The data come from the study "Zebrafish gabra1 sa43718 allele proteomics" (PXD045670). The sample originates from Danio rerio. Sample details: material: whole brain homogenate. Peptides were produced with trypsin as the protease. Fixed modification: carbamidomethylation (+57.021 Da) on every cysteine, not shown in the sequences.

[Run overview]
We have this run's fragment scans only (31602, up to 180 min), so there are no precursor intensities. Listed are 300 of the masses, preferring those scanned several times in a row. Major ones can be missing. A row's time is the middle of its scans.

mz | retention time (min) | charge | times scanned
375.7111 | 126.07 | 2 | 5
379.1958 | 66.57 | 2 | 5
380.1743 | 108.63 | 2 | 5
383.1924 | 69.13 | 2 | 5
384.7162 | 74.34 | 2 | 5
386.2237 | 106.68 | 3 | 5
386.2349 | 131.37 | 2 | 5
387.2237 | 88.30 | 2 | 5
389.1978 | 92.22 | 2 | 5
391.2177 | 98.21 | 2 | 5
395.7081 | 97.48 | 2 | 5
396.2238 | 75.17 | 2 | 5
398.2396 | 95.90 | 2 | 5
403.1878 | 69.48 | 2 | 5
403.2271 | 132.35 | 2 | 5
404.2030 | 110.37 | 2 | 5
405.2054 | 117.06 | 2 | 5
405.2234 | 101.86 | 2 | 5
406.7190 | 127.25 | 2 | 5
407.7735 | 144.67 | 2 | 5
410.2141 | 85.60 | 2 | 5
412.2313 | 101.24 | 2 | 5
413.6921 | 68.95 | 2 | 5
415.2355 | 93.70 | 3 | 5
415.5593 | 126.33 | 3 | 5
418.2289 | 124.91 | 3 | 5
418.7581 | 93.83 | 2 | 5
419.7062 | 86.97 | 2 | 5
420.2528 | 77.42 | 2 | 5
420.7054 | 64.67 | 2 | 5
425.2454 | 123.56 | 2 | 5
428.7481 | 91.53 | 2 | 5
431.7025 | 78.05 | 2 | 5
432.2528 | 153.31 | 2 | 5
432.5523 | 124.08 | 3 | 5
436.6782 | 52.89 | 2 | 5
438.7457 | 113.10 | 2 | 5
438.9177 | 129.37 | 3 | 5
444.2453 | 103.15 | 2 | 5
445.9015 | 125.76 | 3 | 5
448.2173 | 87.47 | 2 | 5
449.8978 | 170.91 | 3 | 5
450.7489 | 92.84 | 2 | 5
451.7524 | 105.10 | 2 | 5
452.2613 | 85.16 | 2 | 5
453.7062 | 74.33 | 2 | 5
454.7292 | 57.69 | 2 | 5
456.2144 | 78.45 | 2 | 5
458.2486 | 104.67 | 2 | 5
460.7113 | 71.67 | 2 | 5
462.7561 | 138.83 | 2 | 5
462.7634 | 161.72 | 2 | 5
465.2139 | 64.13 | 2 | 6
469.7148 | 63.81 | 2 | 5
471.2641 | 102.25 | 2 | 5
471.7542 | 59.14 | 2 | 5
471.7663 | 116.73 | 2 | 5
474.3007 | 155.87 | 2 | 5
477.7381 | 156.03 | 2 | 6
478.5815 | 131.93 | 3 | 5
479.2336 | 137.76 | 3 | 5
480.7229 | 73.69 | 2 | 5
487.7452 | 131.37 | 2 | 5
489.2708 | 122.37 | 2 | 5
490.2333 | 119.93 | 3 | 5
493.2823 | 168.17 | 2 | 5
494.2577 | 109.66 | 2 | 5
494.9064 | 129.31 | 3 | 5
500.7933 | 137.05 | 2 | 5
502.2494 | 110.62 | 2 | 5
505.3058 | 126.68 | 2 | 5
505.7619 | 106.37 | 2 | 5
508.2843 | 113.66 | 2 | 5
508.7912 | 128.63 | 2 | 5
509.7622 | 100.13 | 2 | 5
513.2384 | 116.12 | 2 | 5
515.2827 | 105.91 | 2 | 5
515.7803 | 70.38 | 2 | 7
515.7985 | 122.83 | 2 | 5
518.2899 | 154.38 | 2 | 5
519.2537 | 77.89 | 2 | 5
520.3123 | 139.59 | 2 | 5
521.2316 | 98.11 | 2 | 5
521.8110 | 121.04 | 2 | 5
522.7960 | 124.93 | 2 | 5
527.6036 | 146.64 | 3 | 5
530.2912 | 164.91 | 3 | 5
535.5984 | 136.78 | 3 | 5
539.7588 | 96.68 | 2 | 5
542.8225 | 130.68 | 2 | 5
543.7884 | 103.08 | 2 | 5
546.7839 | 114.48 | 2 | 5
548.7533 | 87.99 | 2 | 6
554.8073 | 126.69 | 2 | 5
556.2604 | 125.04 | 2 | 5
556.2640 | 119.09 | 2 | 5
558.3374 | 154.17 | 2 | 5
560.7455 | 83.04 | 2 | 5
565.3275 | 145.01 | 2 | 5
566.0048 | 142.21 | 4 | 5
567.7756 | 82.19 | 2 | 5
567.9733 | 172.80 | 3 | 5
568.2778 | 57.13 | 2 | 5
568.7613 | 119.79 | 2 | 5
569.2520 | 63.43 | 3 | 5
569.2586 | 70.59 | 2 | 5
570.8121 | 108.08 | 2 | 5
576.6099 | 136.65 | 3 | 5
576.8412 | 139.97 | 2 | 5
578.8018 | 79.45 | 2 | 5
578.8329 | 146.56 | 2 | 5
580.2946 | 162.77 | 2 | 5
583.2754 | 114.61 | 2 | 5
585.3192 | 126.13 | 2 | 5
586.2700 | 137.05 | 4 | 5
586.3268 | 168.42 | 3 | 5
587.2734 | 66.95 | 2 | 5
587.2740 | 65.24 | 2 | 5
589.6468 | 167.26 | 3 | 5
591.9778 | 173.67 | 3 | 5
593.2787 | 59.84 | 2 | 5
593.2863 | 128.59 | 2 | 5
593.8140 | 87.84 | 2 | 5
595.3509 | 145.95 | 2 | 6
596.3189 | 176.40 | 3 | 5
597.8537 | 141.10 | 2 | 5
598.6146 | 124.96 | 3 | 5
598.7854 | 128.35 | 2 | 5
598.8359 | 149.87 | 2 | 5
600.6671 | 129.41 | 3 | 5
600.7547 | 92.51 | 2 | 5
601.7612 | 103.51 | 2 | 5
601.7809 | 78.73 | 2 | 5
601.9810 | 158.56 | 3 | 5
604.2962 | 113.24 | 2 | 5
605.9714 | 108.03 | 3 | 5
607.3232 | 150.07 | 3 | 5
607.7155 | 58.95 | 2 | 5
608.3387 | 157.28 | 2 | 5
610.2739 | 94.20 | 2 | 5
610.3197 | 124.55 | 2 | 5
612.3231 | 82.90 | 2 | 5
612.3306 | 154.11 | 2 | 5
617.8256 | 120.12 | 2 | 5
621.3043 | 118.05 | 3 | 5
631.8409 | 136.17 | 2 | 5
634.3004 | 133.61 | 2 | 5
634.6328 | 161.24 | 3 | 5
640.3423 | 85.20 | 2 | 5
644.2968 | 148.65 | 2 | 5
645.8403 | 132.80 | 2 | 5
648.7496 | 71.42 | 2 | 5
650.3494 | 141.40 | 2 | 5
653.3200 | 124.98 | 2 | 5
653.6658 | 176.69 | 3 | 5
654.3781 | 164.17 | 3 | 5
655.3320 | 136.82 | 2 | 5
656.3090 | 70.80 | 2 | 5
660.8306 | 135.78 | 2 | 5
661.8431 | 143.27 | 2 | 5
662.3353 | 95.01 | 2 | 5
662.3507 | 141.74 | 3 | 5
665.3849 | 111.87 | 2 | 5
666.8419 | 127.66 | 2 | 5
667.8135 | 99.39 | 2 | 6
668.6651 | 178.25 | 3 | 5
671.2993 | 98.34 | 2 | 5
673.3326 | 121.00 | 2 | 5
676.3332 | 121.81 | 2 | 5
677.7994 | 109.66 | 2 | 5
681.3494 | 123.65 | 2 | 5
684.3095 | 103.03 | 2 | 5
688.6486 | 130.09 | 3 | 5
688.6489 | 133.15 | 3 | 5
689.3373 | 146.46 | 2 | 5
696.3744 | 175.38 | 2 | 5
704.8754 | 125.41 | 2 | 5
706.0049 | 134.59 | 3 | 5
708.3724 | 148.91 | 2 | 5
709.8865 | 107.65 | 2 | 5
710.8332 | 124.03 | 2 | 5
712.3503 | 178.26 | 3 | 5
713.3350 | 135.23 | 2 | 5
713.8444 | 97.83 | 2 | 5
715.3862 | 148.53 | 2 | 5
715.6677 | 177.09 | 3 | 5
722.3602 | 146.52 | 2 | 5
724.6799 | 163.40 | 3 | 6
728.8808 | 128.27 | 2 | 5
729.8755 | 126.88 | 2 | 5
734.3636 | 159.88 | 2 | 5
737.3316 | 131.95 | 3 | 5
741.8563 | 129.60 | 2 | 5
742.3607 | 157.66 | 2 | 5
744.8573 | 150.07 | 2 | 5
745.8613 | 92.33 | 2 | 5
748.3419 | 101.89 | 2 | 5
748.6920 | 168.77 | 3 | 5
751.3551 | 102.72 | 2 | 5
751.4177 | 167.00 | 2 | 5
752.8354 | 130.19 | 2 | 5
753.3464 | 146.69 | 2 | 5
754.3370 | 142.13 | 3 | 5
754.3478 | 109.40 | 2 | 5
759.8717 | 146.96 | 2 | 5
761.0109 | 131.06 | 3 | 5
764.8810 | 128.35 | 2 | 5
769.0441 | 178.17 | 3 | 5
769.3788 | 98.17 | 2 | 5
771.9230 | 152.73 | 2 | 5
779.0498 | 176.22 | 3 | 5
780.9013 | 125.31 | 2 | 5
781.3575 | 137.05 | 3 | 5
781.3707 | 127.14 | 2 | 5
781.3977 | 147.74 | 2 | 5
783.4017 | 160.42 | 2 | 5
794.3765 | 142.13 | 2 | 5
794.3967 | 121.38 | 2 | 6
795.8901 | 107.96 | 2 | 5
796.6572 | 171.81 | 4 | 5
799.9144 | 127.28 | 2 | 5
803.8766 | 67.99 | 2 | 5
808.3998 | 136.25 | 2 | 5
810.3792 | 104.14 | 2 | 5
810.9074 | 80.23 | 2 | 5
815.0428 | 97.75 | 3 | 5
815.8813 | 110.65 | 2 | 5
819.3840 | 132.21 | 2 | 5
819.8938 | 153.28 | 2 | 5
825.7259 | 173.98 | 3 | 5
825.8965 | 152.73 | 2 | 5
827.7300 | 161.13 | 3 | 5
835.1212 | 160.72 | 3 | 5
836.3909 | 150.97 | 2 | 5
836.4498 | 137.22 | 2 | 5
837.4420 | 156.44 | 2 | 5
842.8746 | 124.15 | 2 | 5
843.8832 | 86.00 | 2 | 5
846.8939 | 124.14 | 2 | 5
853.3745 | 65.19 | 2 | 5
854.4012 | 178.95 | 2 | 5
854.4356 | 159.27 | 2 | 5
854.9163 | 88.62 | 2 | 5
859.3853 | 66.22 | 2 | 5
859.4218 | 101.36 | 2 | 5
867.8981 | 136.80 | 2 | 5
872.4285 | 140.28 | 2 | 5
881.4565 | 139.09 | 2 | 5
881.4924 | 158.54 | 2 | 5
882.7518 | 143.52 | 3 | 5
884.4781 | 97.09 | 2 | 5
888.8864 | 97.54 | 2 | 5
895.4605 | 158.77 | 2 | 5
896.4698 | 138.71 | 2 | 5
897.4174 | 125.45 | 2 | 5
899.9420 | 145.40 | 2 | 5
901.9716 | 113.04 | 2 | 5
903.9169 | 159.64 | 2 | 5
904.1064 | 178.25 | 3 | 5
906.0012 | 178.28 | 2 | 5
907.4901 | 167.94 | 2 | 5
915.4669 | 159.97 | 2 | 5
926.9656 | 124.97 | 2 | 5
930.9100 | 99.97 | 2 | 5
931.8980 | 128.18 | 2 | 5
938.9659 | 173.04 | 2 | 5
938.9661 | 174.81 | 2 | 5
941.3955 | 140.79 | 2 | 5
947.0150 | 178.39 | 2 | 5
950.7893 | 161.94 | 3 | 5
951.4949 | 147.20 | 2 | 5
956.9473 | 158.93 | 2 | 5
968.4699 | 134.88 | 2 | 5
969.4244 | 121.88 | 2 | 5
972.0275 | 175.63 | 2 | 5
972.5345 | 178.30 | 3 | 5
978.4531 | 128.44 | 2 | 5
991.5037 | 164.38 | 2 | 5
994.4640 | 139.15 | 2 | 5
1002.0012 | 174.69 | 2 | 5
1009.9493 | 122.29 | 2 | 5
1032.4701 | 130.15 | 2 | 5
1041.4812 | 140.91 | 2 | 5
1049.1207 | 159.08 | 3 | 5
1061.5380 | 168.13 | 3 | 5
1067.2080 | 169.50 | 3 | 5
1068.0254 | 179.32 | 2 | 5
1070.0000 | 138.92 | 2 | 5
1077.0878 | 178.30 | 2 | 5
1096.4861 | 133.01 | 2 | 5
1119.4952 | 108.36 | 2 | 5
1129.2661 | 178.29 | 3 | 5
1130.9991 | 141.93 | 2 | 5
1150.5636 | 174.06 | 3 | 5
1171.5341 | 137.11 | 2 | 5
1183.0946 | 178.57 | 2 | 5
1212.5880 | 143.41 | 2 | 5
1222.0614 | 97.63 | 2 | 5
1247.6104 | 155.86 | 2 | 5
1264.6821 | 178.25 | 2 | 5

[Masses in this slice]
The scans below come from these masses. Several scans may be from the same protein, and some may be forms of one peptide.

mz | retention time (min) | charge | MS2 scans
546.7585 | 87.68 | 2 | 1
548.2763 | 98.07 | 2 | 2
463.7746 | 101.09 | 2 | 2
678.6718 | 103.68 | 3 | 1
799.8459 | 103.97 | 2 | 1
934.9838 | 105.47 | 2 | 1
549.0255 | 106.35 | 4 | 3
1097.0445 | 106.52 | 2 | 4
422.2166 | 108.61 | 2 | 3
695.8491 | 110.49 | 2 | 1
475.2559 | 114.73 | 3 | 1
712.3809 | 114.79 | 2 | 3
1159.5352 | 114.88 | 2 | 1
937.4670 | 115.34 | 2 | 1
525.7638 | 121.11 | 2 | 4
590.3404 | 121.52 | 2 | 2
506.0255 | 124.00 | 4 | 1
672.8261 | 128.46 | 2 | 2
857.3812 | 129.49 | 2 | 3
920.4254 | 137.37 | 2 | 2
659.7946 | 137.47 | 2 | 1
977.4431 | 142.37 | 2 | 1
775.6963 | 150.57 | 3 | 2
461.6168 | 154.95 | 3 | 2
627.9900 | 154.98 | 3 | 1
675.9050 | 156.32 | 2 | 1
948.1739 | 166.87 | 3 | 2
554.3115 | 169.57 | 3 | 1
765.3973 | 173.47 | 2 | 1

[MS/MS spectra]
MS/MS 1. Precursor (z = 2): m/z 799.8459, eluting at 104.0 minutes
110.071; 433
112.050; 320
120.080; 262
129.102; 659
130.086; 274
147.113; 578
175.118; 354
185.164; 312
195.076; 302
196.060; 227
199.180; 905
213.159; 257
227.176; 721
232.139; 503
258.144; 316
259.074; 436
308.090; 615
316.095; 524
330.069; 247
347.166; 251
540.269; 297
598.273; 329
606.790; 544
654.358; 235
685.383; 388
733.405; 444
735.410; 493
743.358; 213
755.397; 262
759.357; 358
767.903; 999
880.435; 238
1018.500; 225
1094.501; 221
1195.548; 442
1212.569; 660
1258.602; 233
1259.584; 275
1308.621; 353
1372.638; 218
Proposed sequence: EM[Oxidation]GFDTM[Oxidation]TEIQHK
Probability: 90%
Peaks accounted for: 129.102 y1-H2O; 147.113 y1; 316.095 b3-H2O; 259.074 b2-H2O; 110.071 imm(H); 130.086 y1-NH3; 755.397 y6; 120.080 imm(F); 654.358 y5; 1258.602 y11-CH4SO

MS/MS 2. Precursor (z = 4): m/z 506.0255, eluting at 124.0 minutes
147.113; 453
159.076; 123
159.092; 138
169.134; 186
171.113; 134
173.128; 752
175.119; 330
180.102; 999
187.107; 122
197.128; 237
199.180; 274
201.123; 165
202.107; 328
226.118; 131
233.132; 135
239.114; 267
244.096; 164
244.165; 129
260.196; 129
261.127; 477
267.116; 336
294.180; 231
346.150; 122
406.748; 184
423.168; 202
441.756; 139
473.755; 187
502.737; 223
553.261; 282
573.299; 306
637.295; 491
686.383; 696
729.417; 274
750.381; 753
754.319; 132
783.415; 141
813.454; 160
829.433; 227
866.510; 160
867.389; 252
Proposed sequence: TGSDRVPQQSVENIHIIK
Probability: 60%
Peaks accounted for: 147.113 y1; 866.510 y7; 260.196 y2; 159.076 b2

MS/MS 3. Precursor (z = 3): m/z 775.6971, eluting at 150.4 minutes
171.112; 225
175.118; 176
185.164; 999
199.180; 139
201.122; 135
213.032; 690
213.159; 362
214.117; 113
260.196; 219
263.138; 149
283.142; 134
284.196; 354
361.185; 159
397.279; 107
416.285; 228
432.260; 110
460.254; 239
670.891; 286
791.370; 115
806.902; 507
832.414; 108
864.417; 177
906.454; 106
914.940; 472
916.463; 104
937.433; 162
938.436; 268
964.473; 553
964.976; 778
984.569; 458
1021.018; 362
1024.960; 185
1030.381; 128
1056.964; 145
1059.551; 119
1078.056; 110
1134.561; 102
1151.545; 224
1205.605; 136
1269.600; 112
Proposed sequence: IVNDDQSFHADIYM[Oxidation]EDGVIK
Probability: 60%
Peaks accounted for: 185.164 a2; 213.159 b2; 416.285 y4; 260.196 y2; 1024.960 y18-CH4SO^2; 1056.964 y18^2; 1205.605 y11-CH4SO; 1269.600 y11; 906.454 y8-CH4SO; 1134.561 y10-CH4SO

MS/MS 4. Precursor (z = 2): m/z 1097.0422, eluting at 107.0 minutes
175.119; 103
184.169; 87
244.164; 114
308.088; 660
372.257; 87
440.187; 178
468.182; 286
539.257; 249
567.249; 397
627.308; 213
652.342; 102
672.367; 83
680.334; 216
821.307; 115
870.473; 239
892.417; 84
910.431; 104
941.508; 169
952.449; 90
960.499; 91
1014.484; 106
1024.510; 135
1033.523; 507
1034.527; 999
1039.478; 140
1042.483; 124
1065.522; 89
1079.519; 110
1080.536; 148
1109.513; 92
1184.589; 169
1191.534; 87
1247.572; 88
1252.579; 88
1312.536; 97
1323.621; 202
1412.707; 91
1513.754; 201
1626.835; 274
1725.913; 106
Proposed sequence: ASDGHVLTEVNEAPTANDKPK
Probability: 99%
Peaks accounted for: 567.249 b6; 468.182 b5; 1626.835 y15; 539.257 a6; 870.473 y8; 680.334 b7; 627.308 int PTANDK; 1323.621 b13; 1513.754 y14; 440.187 a5; 941.508 y9; 1184.589 y11; 244.164 y2; 1725.913 y16; 910.431 b9; 652.342 a7; 1412.707 y13; 960.499 y18^2; 1252.579 b12; 372.257 y3; 892.417 b9-H2O; 672.367 y6

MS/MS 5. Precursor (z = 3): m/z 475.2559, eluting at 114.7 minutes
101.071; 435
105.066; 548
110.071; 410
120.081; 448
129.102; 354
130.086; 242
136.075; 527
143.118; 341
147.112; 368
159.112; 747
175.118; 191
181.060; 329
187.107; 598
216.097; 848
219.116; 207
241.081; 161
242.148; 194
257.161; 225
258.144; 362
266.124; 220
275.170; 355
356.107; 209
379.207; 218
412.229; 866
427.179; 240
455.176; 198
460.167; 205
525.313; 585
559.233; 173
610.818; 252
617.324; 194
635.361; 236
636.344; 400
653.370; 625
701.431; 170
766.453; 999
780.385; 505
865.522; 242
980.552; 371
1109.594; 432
Proposed sequence: VSQEDVLQLHQK
Probability: 99%
Peaks accounted for: 766.453 y6; 412.229 y3; 216.097 int SQ; 159.112 a2; 653.370 y5; 187.107 b2; 525.313 y4; 101.071 imm(Q); 1109.594 y9; 110.071 imm(H); 636.344 y5-NH3; 980.552 y8; 147.112 y1; 258.144 y2-NH3; 275.170 y2; 129.102 y1-H2O; 610.818 y10-NH3^2; 130.086 y1-NH3; 865.522 y7; 427.179 b4-NH3; 257.161 y2-H2O; 266.124 int HQ; 379.207 int QLH; 460.167 int SQED; 242.148 int LQ; 559.233 b5

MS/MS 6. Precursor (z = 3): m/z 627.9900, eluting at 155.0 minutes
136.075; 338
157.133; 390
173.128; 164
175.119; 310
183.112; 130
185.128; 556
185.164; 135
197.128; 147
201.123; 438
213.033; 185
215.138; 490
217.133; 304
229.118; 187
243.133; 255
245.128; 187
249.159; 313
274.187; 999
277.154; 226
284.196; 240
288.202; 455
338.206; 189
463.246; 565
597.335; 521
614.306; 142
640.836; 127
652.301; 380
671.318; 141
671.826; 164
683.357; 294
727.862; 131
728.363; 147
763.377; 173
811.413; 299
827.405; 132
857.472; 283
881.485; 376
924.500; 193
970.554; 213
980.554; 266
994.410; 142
Proposed sequence: VEPFEAGDLLQGHNISR
Probability: 90%
Peaks accounted for: 201.123 a2; 175.119 y1; 811.413 y7; 683.357 y6; 924.500 y8; 229.118 b2; 640.836 y12^2

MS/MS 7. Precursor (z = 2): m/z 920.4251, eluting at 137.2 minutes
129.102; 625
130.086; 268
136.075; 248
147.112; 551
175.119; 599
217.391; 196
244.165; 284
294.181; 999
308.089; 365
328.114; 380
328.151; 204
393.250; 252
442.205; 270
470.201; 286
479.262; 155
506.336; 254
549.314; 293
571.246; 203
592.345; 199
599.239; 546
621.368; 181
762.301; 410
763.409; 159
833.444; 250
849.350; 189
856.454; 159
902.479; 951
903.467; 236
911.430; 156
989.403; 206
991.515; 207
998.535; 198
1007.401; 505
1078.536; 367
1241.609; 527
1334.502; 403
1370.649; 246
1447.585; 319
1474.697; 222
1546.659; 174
Proposed sequence: SGSTHEYSASPDDLVFK
Probability: 99%
Peaks accounted for: 294.181 y2; 902.479 y8-H2O; 129.102 y1-H2O; 147.112 y1; 599.239 b6; 1241.609 y11; 1007.401 b10; 762.301 b7; 1334.502 b13; 328.114 int PDD; 1078.536 y10; 1447.585 b14; 470.201 b5; 442.205 a5; 130.086 y1-NH3; 506.336 y4; 393.250 y3; 833.444 y7; 136.075 imm(Y); 1370.649 y12; 991.515 y9; 989.403 b10-H2O; 571.246 a6; 849.350 b8; 621.368 y5; 1546.659 b15; 911.430 parent-H2O^2

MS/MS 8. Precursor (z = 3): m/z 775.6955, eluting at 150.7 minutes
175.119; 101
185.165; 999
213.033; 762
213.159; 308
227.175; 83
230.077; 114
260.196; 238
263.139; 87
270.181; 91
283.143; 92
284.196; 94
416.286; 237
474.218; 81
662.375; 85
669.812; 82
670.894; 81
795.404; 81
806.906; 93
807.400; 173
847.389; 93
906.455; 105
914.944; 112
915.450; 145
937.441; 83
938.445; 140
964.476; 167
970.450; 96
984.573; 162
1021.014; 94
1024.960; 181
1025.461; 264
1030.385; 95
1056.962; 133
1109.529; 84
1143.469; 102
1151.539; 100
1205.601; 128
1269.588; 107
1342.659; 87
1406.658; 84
Proposed sequence: IVNDDQSFHADIYM[Oxidation]EDGVIK
Probability: 90%
Peaks accounted for: 185.165 a2; 213.159 b2; 1025.461 y18-CH4SO^2+i; 260.196 y2; 416.286 y4; 1024.960 y18-CH4SO^2; 1056.962 y18^2; 1205.601 y11-CH4SO; 906.455 y8-CH4SO; 970.450 y8; 270.181 int GVI; 1342.659 y12-CH4SO; 1406.658 y12

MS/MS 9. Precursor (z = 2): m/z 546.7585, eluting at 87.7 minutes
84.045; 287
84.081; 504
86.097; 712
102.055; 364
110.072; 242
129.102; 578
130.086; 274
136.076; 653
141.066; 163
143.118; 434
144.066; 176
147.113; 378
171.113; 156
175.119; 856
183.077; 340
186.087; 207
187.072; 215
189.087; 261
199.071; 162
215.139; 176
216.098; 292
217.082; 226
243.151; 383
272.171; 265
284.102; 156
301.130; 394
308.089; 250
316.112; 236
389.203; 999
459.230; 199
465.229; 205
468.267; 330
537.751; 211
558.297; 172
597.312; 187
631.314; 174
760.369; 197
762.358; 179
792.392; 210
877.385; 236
Proposed sequence: [Acetyl]-SADYEGRPR
Probability: 99%
Peaks accounted for: 389.203 y6^2; 175.119 y1; 136.076 imm(Y); 243.151 y4^2; 102.055 a1; 183.077 b2-H2O; 468.267 y4-NH3; 84.045 imm(E-H2O); 272.171 y2; 316.112 b3; 537.751 parent-H2O^2; 760.369 y6-NH3; 597.312 y5-NH3

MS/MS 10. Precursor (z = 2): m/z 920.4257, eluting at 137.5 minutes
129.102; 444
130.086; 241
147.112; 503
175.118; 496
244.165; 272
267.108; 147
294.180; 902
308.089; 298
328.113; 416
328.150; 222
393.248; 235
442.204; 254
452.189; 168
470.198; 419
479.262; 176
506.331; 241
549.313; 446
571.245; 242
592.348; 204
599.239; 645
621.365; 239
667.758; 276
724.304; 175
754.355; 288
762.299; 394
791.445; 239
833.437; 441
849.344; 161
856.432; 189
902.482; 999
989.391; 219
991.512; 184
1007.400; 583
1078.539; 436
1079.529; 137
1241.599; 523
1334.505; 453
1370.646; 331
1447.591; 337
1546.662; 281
Same precursor as scan 7 and at about the same time. The peaks in common include scan 7's y3, y4, y5, y7, y9, y10, y11 and y12.
Proposed sequence: SGSTHEYSASPDDLVFK
Probability: 99%
Peaks accounted for: 294.180 y2; 599.239 b6; 1007.400 b10; 1241.599 y11; 147.112 y1; 1334.505 b13; 129.102 y1-H2O; 833.437 y7; 1078.539 y10; 470.198 b5; 328.113 int PDD; 762.299 b7; 1447.591 b14; 1370.646 y12; 754.355 y13^2; 1546.662 b15; 667.758 b13^2; 442.204 a5; 571.245 a6; 130.086 y1-NH3; 506.331 y4; 621.365 y5; 393.248 y3; 989.391 b10-H2O; 991.512 y9; 724.304 b14^2; 452.189 b5-H2O; 849.344 b8; 267.108 int HE

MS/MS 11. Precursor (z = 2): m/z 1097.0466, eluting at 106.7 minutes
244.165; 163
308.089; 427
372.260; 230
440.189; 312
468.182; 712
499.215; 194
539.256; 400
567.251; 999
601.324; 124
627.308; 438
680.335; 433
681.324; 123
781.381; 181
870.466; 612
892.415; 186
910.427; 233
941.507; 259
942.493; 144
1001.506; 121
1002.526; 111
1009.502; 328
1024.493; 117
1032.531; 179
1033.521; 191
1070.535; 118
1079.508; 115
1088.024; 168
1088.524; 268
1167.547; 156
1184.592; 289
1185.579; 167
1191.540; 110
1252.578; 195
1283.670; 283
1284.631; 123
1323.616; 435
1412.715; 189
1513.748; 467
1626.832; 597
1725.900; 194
The same precursor as scan 4 and at about the same time. Recurring here: scan 4's y2, y3, y8, y9, y11, y14, y15 and y16.
Proposed sequence: ASDGHVLTEVNEAPTANDKPK
Probability: 99%
Peaks accounted for: 567.251 b6; 468.182 b5; 870.466 y8; 1626.832 y15; 1513.748 y14; 627.308 int PTANDK; 1323.616 b13; 680.335 b7; 539.256 a6; 1009.502 b10; 440.189 a5; 1184.592 y11; 1088.524 parent-NH3^2; 941.507 y9; 910.427 b9; 372.260 y3; 1252.578 b12; 1725.900 y16; 499.215 int PTAND; 892.415 b9-H2O; 781.381 b8; 244.165 y2; 601.324 y5

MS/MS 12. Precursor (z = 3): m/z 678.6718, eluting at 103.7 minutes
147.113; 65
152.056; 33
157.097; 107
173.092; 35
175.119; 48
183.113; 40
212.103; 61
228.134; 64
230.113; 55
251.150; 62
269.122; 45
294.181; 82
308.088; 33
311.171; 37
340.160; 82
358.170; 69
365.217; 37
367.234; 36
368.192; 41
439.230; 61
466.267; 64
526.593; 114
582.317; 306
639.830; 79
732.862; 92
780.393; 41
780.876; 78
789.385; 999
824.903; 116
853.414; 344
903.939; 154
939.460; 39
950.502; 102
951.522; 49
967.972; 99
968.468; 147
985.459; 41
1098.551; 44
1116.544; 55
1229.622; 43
Proposed sequence: VGASAIFNLEGALGIDDDEK
Probability: 55%
Peaks accounted for: 903.939 y17^2; 968.468 y19^2+i; 824.903 y15^2; 157.097 b2; 967.972 y19^2; 147.113 y1; 228.134 b3; 368.192 b5-H2O; 939.460 y18^2

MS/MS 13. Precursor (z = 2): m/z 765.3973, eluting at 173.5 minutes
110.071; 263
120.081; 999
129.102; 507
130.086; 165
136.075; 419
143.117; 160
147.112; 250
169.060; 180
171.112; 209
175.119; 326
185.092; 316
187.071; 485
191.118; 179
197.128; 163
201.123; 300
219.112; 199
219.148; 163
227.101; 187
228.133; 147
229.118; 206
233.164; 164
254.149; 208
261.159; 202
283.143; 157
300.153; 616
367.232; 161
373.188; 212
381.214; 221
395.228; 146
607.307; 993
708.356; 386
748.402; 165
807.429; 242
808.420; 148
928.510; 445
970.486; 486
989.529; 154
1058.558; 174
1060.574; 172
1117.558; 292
Proposed sequence: EGILFYVTPEFSK
Probability: 99%
Peaks accounted for: 120.081 imm(F); 607.307 y5; 300.153 b3; 129.102 y1-H2O; 970.486 y8; 187.071 b2; 136.075 imm(Y); 708.356 y6; 201.123 int VT; 1117.558 y9; 147.112 y1; 807.429 y7; 381.214 y3; 171.112 int GI; 261.159 int LF; 227.101 int PE; 169.060 b2-H2O; 130.086 y1-NH3; 233.164 int LF-CO; 143.117 int GI-CO; 395.228 b4-H2O

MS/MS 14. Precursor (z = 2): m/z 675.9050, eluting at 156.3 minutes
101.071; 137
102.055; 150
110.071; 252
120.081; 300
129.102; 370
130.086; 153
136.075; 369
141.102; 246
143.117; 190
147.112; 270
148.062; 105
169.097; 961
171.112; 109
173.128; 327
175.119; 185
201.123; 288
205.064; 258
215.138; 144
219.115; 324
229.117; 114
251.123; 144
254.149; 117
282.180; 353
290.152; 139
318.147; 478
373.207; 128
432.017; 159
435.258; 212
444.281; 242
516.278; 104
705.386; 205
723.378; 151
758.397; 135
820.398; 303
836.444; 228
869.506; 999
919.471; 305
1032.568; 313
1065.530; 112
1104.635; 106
Proposed sequence: TVPALPGGLTPISK
Probability: 90%
Peaks accounted for: 869.506 y9; 129.102 y1-H2O; 282.180 int PAL; 173.128 a2; 201.123 b2; 147.112 y1; 444.281 y4; 435.258 y9^2; 130.086 y1-NH3

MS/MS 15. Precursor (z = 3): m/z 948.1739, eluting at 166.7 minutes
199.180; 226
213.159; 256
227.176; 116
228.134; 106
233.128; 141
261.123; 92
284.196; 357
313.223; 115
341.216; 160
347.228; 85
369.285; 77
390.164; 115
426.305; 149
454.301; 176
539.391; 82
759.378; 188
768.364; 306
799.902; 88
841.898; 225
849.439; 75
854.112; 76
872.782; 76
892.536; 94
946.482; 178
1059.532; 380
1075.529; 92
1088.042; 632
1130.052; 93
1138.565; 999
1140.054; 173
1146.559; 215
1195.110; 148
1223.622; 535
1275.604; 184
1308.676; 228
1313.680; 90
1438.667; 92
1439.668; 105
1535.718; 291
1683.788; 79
Proposed sequence: ILGLGITGPEGHVLSRPEEVEAEAVNR
Probability: 90%
Peaks accounted for: 1138.565 y21^2; 1088.042 y20^2; 1223.622 y23^2; 1059.532 y19^2; 284.196 b3; 213.159 int VL; 1308.676 y25^2; 199.180 a2; 946.482 y17^2; 454.301 b5; 341.216 int LGLG; 426.305 a5; 1195.110 y22^2; 227.176 b2; 228.134 int GLG; 1130.052 y21-NH3^2; 799.902 y14^2; 872.782 y25^3; 849.439 y15^2

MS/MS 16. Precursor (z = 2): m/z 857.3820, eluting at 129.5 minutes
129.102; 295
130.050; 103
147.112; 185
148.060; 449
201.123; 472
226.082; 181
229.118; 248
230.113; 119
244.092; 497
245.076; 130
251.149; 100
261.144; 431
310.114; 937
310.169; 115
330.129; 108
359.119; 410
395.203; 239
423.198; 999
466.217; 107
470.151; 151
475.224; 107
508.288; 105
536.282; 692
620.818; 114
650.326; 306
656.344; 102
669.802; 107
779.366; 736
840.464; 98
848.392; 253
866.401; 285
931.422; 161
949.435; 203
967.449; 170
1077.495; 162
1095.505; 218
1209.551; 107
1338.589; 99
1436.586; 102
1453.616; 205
Proposed sequence: DGHIINESTQNEDLE
Probability: 99%
Peaks accounted for: 423.198 b4; 310.114 b3; 779.366 b7; 536.282 b5; 244.092 int NE; 201.123 int DL-CO; 148.060 y1; 261.144 y2; 359.119 int NED; 650.326 b6; 866.401 b8; 229.118 int DL; 395.203 a4; 1095.505 b10; 1453.616 b13; 949.435 b9-H2O; 226.082 int NE-H2O; 967.449 b9; 1077.495 b10-H2O; 245.076 int ED; 230.113 int TQ; 1209.551 b11; 669.802 b12^2; 475.224 b9-H2O^2; 508.288 a5; 130.050 y1-H2O; 1436.586 b13-NH3; 251.149 int HI; 1338.589 b12

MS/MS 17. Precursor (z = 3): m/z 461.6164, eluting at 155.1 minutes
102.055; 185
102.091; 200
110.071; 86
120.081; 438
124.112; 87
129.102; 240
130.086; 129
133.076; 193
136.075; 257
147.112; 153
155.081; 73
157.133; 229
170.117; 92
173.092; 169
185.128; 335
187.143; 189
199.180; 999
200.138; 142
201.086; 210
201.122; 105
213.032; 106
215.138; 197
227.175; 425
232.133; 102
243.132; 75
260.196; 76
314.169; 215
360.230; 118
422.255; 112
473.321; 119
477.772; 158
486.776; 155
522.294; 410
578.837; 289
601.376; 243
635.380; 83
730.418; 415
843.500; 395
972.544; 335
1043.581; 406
Proposed sequence: ILIAELEQLRGK
Probability: 99%
Peaks accounted for: 199.180 a2; 227.175 b2; 730.418 y6; 522.294 y9^2; 1043.581 y9; 843.500 y7; 185.128 int IA; 972.544 y8; 578.837 y10^2; 601.376 y5; 129.102 y1-H2O; 157.133 int IA-CO; 314.169 int IAE; 201.086 int AE; 215.138 int EL-CO; 102.055 imm(E); 173.092 int AE-CO; 477.772 y8-H2O^2; 486.776 y8^2; 147.112 y1; 130.086 y1-NH3; 473.321 y4; 422.255 y7^2; 635.380 y11^2; 243.132 int EL

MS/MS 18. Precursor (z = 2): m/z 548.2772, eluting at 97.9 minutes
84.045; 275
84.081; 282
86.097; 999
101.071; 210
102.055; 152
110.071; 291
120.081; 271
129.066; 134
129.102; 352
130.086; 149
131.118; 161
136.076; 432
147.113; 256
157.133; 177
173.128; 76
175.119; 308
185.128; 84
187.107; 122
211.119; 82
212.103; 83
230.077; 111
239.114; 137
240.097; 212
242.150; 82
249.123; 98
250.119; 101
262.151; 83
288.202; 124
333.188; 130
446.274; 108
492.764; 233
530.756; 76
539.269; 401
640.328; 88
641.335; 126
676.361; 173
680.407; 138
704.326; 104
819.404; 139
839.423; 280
Proposed sequence: QQYETLASR
Probability: 99%
Peaks accounted for: 86.097 imm(L/I); 136.076 imm(Y); 539.269 parent-H2O^2; 175.119 y1; 839.423 y7; 84.045 imm(E-H2O); 240.097 b2-NH3; 101.071 a1; 157.133 int LA-CO; 676.361 y6; 102.055 imm(E); 239.114 b2-H2O; 333.188 y3; 446.274 y4; 185.128 int LA; 262.151 y2

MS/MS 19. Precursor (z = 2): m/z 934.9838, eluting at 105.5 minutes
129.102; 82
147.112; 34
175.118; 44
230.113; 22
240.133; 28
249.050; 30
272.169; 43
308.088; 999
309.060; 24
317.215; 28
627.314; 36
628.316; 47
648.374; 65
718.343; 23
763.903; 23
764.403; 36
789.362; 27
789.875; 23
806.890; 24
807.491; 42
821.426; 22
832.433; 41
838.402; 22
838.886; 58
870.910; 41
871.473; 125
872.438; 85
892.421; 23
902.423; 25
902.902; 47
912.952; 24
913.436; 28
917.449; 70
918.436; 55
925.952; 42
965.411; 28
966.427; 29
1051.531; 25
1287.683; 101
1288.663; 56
Proposed sequence: EVNPAAPETKPAISTESK
Probability: 60%
Peaks accounted for: 1287.683 y12; 129.102 y1-H2O; 832.433 y8; 764.403 y15^2+i; 147.112 y1; 763.903 y15^2; 892.421 b9-NH3

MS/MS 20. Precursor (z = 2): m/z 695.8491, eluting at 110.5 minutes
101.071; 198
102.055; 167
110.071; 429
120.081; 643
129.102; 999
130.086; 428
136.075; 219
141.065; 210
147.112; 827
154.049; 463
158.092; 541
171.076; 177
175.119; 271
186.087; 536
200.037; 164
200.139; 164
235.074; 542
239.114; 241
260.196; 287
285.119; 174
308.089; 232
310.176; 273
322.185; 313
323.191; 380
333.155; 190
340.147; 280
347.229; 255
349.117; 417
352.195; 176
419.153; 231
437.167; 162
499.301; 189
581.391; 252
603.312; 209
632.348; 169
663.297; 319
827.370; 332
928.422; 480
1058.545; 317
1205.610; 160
Proposed sequence: NAFGSTHTDVTLK
Probability: 90%
Peaks accounted for: 129.102 y1-H2O; 147.112 y1; 120.081 imm(F); 158.092 a2; 186.087 b2; 110.071 imm(H); 130.086 y1-NH3; 1058.545 y10; 260.196 y2; 603.312 y11^2; 333.155 b3; 1205.610 y11

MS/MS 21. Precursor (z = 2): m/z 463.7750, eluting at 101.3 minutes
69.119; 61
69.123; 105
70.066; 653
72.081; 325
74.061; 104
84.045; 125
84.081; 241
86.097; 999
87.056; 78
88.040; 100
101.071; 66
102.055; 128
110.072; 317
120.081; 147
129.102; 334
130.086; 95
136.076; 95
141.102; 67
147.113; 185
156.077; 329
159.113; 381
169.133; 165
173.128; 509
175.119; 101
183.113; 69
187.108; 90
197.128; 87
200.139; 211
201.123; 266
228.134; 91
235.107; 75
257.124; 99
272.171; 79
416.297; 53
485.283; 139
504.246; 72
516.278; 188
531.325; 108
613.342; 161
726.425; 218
Proposed sequence: TVIQNVPR
Probability: 99%
Peaks accounted for: 86.097 imm(L/I); 70.066 imm(P); 173.128 a2; 72.081 imm(V); 201.123 b2; 726.425 y6; 169.133 int VP-CO; 613.342 y5; 485.283 y4; 84.045 imm(Q-NH3); 74.061 a1; 175.119 y1; 197.128 int VP; 272.171 y2; 87.056 imm(N); 183.113 b2-H2O; 101.071 imm(Q)

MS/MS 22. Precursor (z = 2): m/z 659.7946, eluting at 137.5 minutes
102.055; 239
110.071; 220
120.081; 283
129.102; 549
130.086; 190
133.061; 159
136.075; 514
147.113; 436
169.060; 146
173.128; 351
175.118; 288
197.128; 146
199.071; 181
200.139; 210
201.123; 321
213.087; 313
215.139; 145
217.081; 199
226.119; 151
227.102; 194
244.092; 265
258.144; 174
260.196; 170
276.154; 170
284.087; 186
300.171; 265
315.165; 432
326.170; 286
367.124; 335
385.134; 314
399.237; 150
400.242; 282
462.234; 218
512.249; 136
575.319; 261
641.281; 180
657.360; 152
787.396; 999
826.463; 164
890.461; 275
Proposed sequence: EGDTEPDLWEK
Probability: 99%
Peaks accounted for: 787.396 y6; 129.102 y1-H2O; 147.113 y1; 385.134 b4-H2O; 326.170 int PDL; 575.319 y4; 102.055 a1; 462.234 y3; 130.086 y1-NH3; 284.087 b3-H2O; 258.144 y2-H2O; 276.154 y2; 169.060 b2-H2O; 512.249 int PDLW

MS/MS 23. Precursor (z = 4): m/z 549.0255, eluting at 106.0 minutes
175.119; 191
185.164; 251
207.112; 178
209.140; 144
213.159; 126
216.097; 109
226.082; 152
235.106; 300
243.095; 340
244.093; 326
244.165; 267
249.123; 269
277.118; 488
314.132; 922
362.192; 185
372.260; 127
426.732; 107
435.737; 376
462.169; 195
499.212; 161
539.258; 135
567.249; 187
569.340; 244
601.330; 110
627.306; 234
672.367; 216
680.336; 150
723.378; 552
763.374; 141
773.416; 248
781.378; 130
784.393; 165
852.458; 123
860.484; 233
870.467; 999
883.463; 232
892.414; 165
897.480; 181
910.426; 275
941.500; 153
Same neutral mass as scan 4, at another charge. Recurring here: that scan's b6, b7, b9, y2, y3, y6, y8 and y9.
Proposed sequence: ASDGHVLTEVNEAPTANDKPK
Probability: 99%
Peaks accounted for: 870.467 y8; 435.737 y8^2; 910.426 b9; 244.165 y2; 773.416 y7; 627.306 int PTANDK; 672.367 y6; 567.249 b6; 892.414 b9-H2O; 499.212 int PTAND; 941.500 y9; 680.336 b7; 763.374 b8-H2O; 539.258 a6; 781.378 b8; 372.260 y3; 852.458 y8-H2O; 601.330 y5; 426.732 y8-H2O^2

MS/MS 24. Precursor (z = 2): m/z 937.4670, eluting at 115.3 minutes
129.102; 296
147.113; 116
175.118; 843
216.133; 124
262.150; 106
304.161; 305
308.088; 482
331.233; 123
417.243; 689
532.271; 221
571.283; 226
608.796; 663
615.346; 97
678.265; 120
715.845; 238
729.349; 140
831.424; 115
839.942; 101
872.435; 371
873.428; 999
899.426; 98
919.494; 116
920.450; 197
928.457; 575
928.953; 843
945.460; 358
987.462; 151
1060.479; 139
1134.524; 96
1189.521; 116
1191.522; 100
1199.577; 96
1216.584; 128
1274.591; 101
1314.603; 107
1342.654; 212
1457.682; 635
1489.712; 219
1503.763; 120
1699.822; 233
Proposed sequence: SKVEVDRDNLGEDIER
Probability: 98%
Peaks accounted for: 175.118 y1; 928.953 parent-NH3^2; 417.243 y3; 608.796 y10^2; 1457.682 b13; 928.457 parent-H2O^2; 945.460 y8; 304.161 y2; 715.845 y12^2; 1699.822 b15; 532.271 y4; 1342.654 b12; 729.349 b13^2; 1060.479 y9; 1216.584 y10; 216.133 b2; 831.424 y7

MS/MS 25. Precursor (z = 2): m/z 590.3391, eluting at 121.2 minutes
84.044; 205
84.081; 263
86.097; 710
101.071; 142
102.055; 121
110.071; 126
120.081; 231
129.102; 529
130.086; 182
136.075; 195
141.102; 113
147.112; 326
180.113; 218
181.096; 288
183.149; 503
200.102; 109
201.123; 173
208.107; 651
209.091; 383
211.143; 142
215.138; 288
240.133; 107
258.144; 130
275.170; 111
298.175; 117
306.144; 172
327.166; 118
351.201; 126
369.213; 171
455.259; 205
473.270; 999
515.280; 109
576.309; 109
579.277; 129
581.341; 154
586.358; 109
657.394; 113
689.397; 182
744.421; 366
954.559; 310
Proposed sequence: QPPLSAIPTQK
Probability: 99%
Peaks accounted for: 473.270 y4; 86.097 imm(L/I); 208.107 b2-H2O; 129.102 y1-H2O; 183.149 int PL-CO; 209.091 b2-NH3; 744.421 y7; 147.112 y1; 954.559 y9; 84.081 imm(K-NH3); 84.044 imm(Q-NH3); 455.259 y4-H2O; 689.397 b7-H2O; 130.086 y1-NH3; 201.123 int LS; 306.144 b3-NH3; 369.213 int PLSA; 101.071 a1; 211.143 int PL; 258.144 y2-NH3; 327.166 int PTQ; 298.175 int PLS; 657.394 y6; 275.170 y2; 576.309 b6-H2O; 586.358 y5

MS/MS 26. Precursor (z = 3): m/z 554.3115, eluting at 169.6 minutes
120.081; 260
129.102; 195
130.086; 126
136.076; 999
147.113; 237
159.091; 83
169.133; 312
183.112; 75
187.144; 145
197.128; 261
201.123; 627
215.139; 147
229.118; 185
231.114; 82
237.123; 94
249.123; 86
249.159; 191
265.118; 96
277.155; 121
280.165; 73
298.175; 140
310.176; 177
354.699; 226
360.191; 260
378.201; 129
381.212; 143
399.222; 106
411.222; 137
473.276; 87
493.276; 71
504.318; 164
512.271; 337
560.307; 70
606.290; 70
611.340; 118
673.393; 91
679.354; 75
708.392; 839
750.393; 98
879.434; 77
Proposed sequence: LYTLVTYVPVTTYK
Probability: 99%
Peaks accounted for: 136.076 imm(Y); 708.392 y6; 201.123 int VT; 512.271 y4; 169.133 int VP-CO; 197.128 int VP; 360.191 b3-H2O; 147.113 y1; 354.699 y6^2; 129.102 y1-H2O; 249.159 a2; 310.176 y2; 215.139 int TL; 187.144 int TL-CO; 298.175 int PVT; 411.222 y3; 378.201 b3; 130.086 y1-NH3; 277.155 b2; 611.340 y5; 399.222 int PVTT; 265.118 int YT; 237.123 int YT-CO; 673.393 b6-H2O; 473.276 b4-H2O; 183.112 int VT-H2O; 280.165 int PVT-H2O
Further peaks fit a co-eluting peptide: DLEAWFQAK [z=2] - 229.118 b2; 493.276 y4; 679.354 y5; 750.393 y6; 879.434 y7

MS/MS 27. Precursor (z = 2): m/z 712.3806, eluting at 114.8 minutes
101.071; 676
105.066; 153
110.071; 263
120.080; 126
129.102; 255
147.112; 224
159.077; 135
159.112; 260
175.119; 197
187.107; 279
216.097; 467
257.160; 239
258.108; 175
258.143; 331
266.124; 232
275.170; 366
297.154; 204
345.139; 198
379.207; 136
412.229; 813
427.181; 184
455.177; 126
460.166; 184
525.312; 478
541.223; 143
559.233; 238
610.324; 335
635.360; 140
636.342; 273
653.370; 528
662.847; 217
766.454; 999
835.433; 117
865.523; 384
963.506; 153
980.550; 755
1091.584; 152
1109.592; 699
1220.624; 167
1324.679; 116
Same neutral mass as scan 5, at another charge and at about the same time. Recurring here: that scan's y2, y3, y4, y5, y6, y7, y8 and y9.
Proposed sequence: VSQEDVLQLHQK
Probability: 99%
Peaks accounted for: 766.454 y6; 412.229 y3; 980.550 y8; 1109.592 y9; 101.071 imm(Q); 653.370 y5; 525.312 y4; 216.097 int SQ; 865.523 y7; 275.170 y2; 610.324 y10-H2O^2; 258.143 y2-NH3; 187.107 b2; 636.342 y5-NH3; 110.071 imm(H); 159.112 a2; 129.102 y1-H2O; 257.160 y2-H2O; 559.233 b5; 266.124 int HQ; 147.112 y1; 662.847 y11^2; 297.154 b3-H2O; 345.139 int SQE; 427.181 b4-NH3; 460.166 int SQED; 258.108 int QE; 1220.624 y10-NH3; 1091.584 y9-H2O; 541.223 b5-H2O; 379.207 int QLH; 1324.679 y11

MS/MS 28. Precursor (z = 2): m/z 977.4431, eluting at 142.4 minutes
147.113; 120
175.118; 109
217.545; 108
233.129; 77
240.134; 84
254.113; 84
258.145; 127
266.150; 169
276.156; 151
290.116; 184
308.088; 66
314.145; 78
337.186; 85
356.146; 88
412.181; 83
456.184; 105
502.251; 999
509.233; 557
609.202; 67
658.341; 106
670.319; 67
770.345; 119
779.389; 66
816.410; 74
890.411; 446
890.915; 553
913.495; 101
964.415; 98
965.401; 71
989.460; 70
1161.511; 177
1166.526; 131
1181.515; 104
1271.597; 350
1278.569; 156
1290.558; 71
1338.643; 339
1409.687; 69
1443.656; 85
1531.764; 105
Proposed sequence: SSPPAAGDPWGDSAGVPEEK
Probability: 90%
Peaks accounted for: 502.251 y4; 509.233 int PPAAGD; 890.915 y18^2+i; 890.411 y18^2; 1271.597 y12; 266.150 int PPA; 276.156 y2; 258.145 y2-H2O; 147.113 y1; 658.341 y6; 356.146 int PEE; 337.186 int PPAA; 254.113 b3-H2O; 240.134 int PAA; 412.181 int PAAGD; 816.410 y8

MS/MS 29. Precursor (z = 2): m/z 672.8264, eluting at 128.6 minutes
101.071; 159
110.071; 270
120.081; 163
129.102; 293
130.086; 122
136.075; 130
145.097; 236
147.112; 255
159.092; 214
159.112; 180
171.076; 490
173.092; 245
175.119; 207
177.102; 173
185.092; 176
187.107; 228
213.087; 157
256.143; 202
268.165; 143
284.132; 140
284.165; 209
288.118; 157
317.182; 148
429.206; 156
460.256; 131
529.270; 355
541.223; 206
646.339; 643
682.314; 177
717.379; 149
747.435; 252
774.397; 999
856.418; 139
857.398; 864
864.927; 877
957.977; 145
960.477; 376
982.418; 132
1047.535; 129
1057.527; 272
Proposed sequence: TADPWGAPSESVK
Probability: 99%
Peaks accounted for: 774.397 y8; 646.339 y6; 960.477 y9; 529.270 y10^2; 129.102 y1-H2O; 1057.527 y10; 147.112 y1; 173.092 b2; 145.097 a2; 159.092 imm(W); 288.118 b3; 717.379 y7; 130.086 y1-NH3

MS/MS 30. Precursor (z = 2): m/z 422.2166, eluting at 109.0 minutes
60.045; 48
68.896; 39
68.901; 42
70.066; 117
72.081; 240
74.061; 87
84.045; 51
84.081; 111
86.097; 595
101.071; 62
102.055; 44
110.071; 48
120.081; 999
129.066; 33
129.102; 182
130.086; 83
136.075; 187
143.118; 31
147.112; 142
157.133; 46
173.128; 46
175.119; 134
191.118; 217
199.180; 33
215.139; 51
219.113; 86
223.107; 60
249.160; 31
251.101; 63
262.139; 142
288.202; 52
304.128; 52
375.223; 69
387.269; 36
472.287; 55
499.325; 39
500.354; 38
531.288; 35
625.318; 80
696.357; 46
Proposed sequence: FASYIDK
Probability: 99%
Peaks accounted for: 120.081 imm(F); 86.097 imm(L/I); 191.118 a2; 136.075 imm(Y); 129.102 y1-H2O; 262.139 y2; 147.112 y1; 84.081 imm(K-NH3); 219.113 b2; 130.086 y1-NH3; 625.318 y5; 375.223 y3; 251.101 int SY; 223.107 int SY-CO; 60.045 imm(S); 696.357 y6

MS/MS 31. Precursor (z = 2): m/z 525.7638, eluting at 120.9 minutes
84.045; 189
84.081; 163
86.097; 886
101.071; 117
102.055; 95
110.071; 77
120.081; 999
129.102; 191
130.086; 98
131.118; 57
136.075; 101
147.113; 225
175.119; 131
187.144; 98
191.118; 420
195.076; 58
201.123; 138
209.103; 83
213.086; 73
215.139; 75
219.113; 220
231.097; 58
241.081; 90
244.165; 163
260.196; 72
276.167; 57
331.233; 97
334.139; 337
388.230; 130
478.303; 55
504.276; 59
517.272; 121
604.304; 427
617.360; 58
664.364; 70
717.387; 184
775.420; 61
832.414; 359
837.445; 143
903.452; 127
Proposed sequence: FADLSEAAAR
Probability: 99%
Peaks accounted for: 120.081 imm(F); 86.097 imm(L/I); 604.304 y6; 191.118 a2; 832.414 y8; 334.139 b3; 219.113 b2; 84.045 imm(E-H2O); 717.387 y7; 201.123 int LS; 175.119 y1; 388.230 y4; 903.452 y9; 517.272 y5; 102.055 imm(E)

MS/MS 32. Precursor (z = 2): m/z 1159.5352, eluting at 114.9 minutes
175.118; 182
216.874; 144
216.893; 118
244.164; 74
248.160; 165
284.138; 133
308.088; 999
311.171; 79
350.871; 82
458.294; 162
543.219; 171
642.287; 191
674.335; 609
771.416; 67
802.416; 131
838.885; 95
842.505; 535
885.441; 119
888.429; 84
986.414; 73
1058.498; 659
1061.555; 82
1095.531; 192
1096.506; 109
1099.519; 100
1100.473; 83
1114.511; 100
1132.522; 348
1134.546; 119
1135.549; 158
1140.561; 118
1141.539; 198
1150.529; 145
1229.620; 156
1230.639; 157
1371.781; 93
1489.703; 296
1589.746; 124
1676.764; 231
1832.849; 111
Proposed sequence: SDPWGVSSENGNNATKPAEETK
Probability: 90%
Peaks accounted for: 1058.498 y20^2; 674.335 y6; 1676.764 y16; 642.287 b6; 543.219 b5; 248.160 y2; 1150.529 parent-H2O^2; 802.416 y7; 1589.746 y15; 1832.849 y18; 838.885 y16^2; 888.429 y17^2

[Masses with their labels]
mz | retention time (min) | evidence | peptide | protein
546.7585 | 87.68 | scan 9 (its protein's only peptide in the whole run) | [Acetyl]-SADYEGRPR | eif4a1b (rests on one peptide)
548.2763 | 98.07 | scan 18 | QQYETLASR | vim
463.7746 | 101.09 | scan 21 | TVIQNVPR | nbeaa
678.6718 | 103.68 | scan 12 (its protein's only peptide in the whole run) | VGASAIFNLEGALGIDDDEK (uncertain) | myofl, if the peptide is right (rests on one peptide)
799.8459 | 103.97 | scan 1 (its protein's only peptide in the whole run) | EM[Oxidation]GFDTM[Oxidation]TEIQHK | ddx18 (rests on one peptide)
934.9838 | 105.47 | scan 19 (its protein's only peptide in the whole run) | EVNPAAPETKPAISTESK (uncertain) | znf185, if the peptide is right (rests on one peptide)
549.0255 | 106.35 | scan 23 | ASDGHVLTEVNEAPTANDKPK | slc6a1b
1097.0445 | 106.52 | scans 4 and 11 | ASDGHVLTEVNEAPTANDKPK | slc6a1b
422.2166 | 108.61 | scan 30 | FASYIDK | vim
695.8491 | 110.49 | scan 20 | NAFGSTHTDVTLK | nbeaa
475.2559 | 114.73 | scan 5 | VSQEDVLQLHQK | psmb5
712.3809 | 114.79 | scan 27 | VSQEDVLQLHQK | psmb5
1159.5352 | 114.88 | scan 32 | SDPWGVSSENGNNATKPAEETK | epn1b
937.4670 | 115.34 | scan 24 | SKVEVDRDNLGEDIER | vim
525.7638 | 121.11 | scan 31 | FADLSEAAAR | vim
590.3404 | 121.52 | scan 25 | QPPLSAIPTQK | epn1b
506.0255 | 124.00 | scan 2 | TGSDRVPQQSVENIHIIK (uncertain) | epn1b, if the peptide is right
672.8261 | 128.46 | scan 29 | TADPWGAPSESVK | epn1b
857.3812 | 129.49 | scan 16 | DGHIINESTQNEDLE | vim
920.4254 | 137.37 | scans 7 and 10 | SGSTHEYSASPDDLVFK | cpe
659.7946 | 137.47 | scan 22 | EGDTEPDLWEK | epn1b
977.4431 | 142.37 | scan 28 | SSPPAAGDPWGDSAGVPEEK | epn1b
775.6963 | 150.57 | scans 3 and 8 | IVNDDQSFHADIYM[Oxidation]EDGVIK | dpysl2a
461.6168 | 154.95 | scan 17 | ILIAELEQLRGK | vim
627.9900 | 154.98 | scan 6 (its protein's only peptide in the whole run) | VEPFEAGDLLQGHNISR | arhgef7a (rests on one peptide)
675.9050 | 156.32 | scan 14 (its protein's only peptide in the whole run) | TVPALPGGLTPISK | tcp11l1 (rests on one peptide)
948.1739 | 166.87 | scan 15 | ILGLGITGPEGHVLSRPEEVEAEAVNR | dpysl2a
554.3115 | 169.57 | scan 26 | LYTLVTYVPVTTYK | rpl31
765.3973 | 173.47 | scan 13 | EGILFYVTPEFSK | slc6a1b

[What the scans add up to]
- Scans 4, 11, 13 and 23: 2 peptides of Transporter (slc6a1b, Q5U3E5). These scans cover residues 8-28 and 265-277 of its 600 residues.
- Scans 8 and 15: 2 peptides of Dihydropyrimidinase-related protein 2 (dpysl2a, A0A8M1RM42). These scans cover residues 25-44 and 213-239 of its 573 residues. Scan 3 may belong here too.
- Scans 16, 17, 18, 24, 30 and 31: 6 peptides of Vimentin (vim, Q9YHX5). These scans cover residues 105-111, 121-132, 160-175, 265-273, 286-295 and 441-455 of its 455 residues.
- Scans 20 and 21: 2 peptides of Neurobeachin (nbeaa, E7EZD1). These scans cover residues 1546-1553 and 2135-2147 of its 2998 residues.
- Scans 22, 25, 28, 29 and 32: 5 peptides of Uncharacterized protein isoform X1 (epn1b, A0AC58HZ89). These scans cover residues 217-227, 317-336, 358-370, 441-462 and 488-498 of its 639 residues. Scan 2 may belong here too.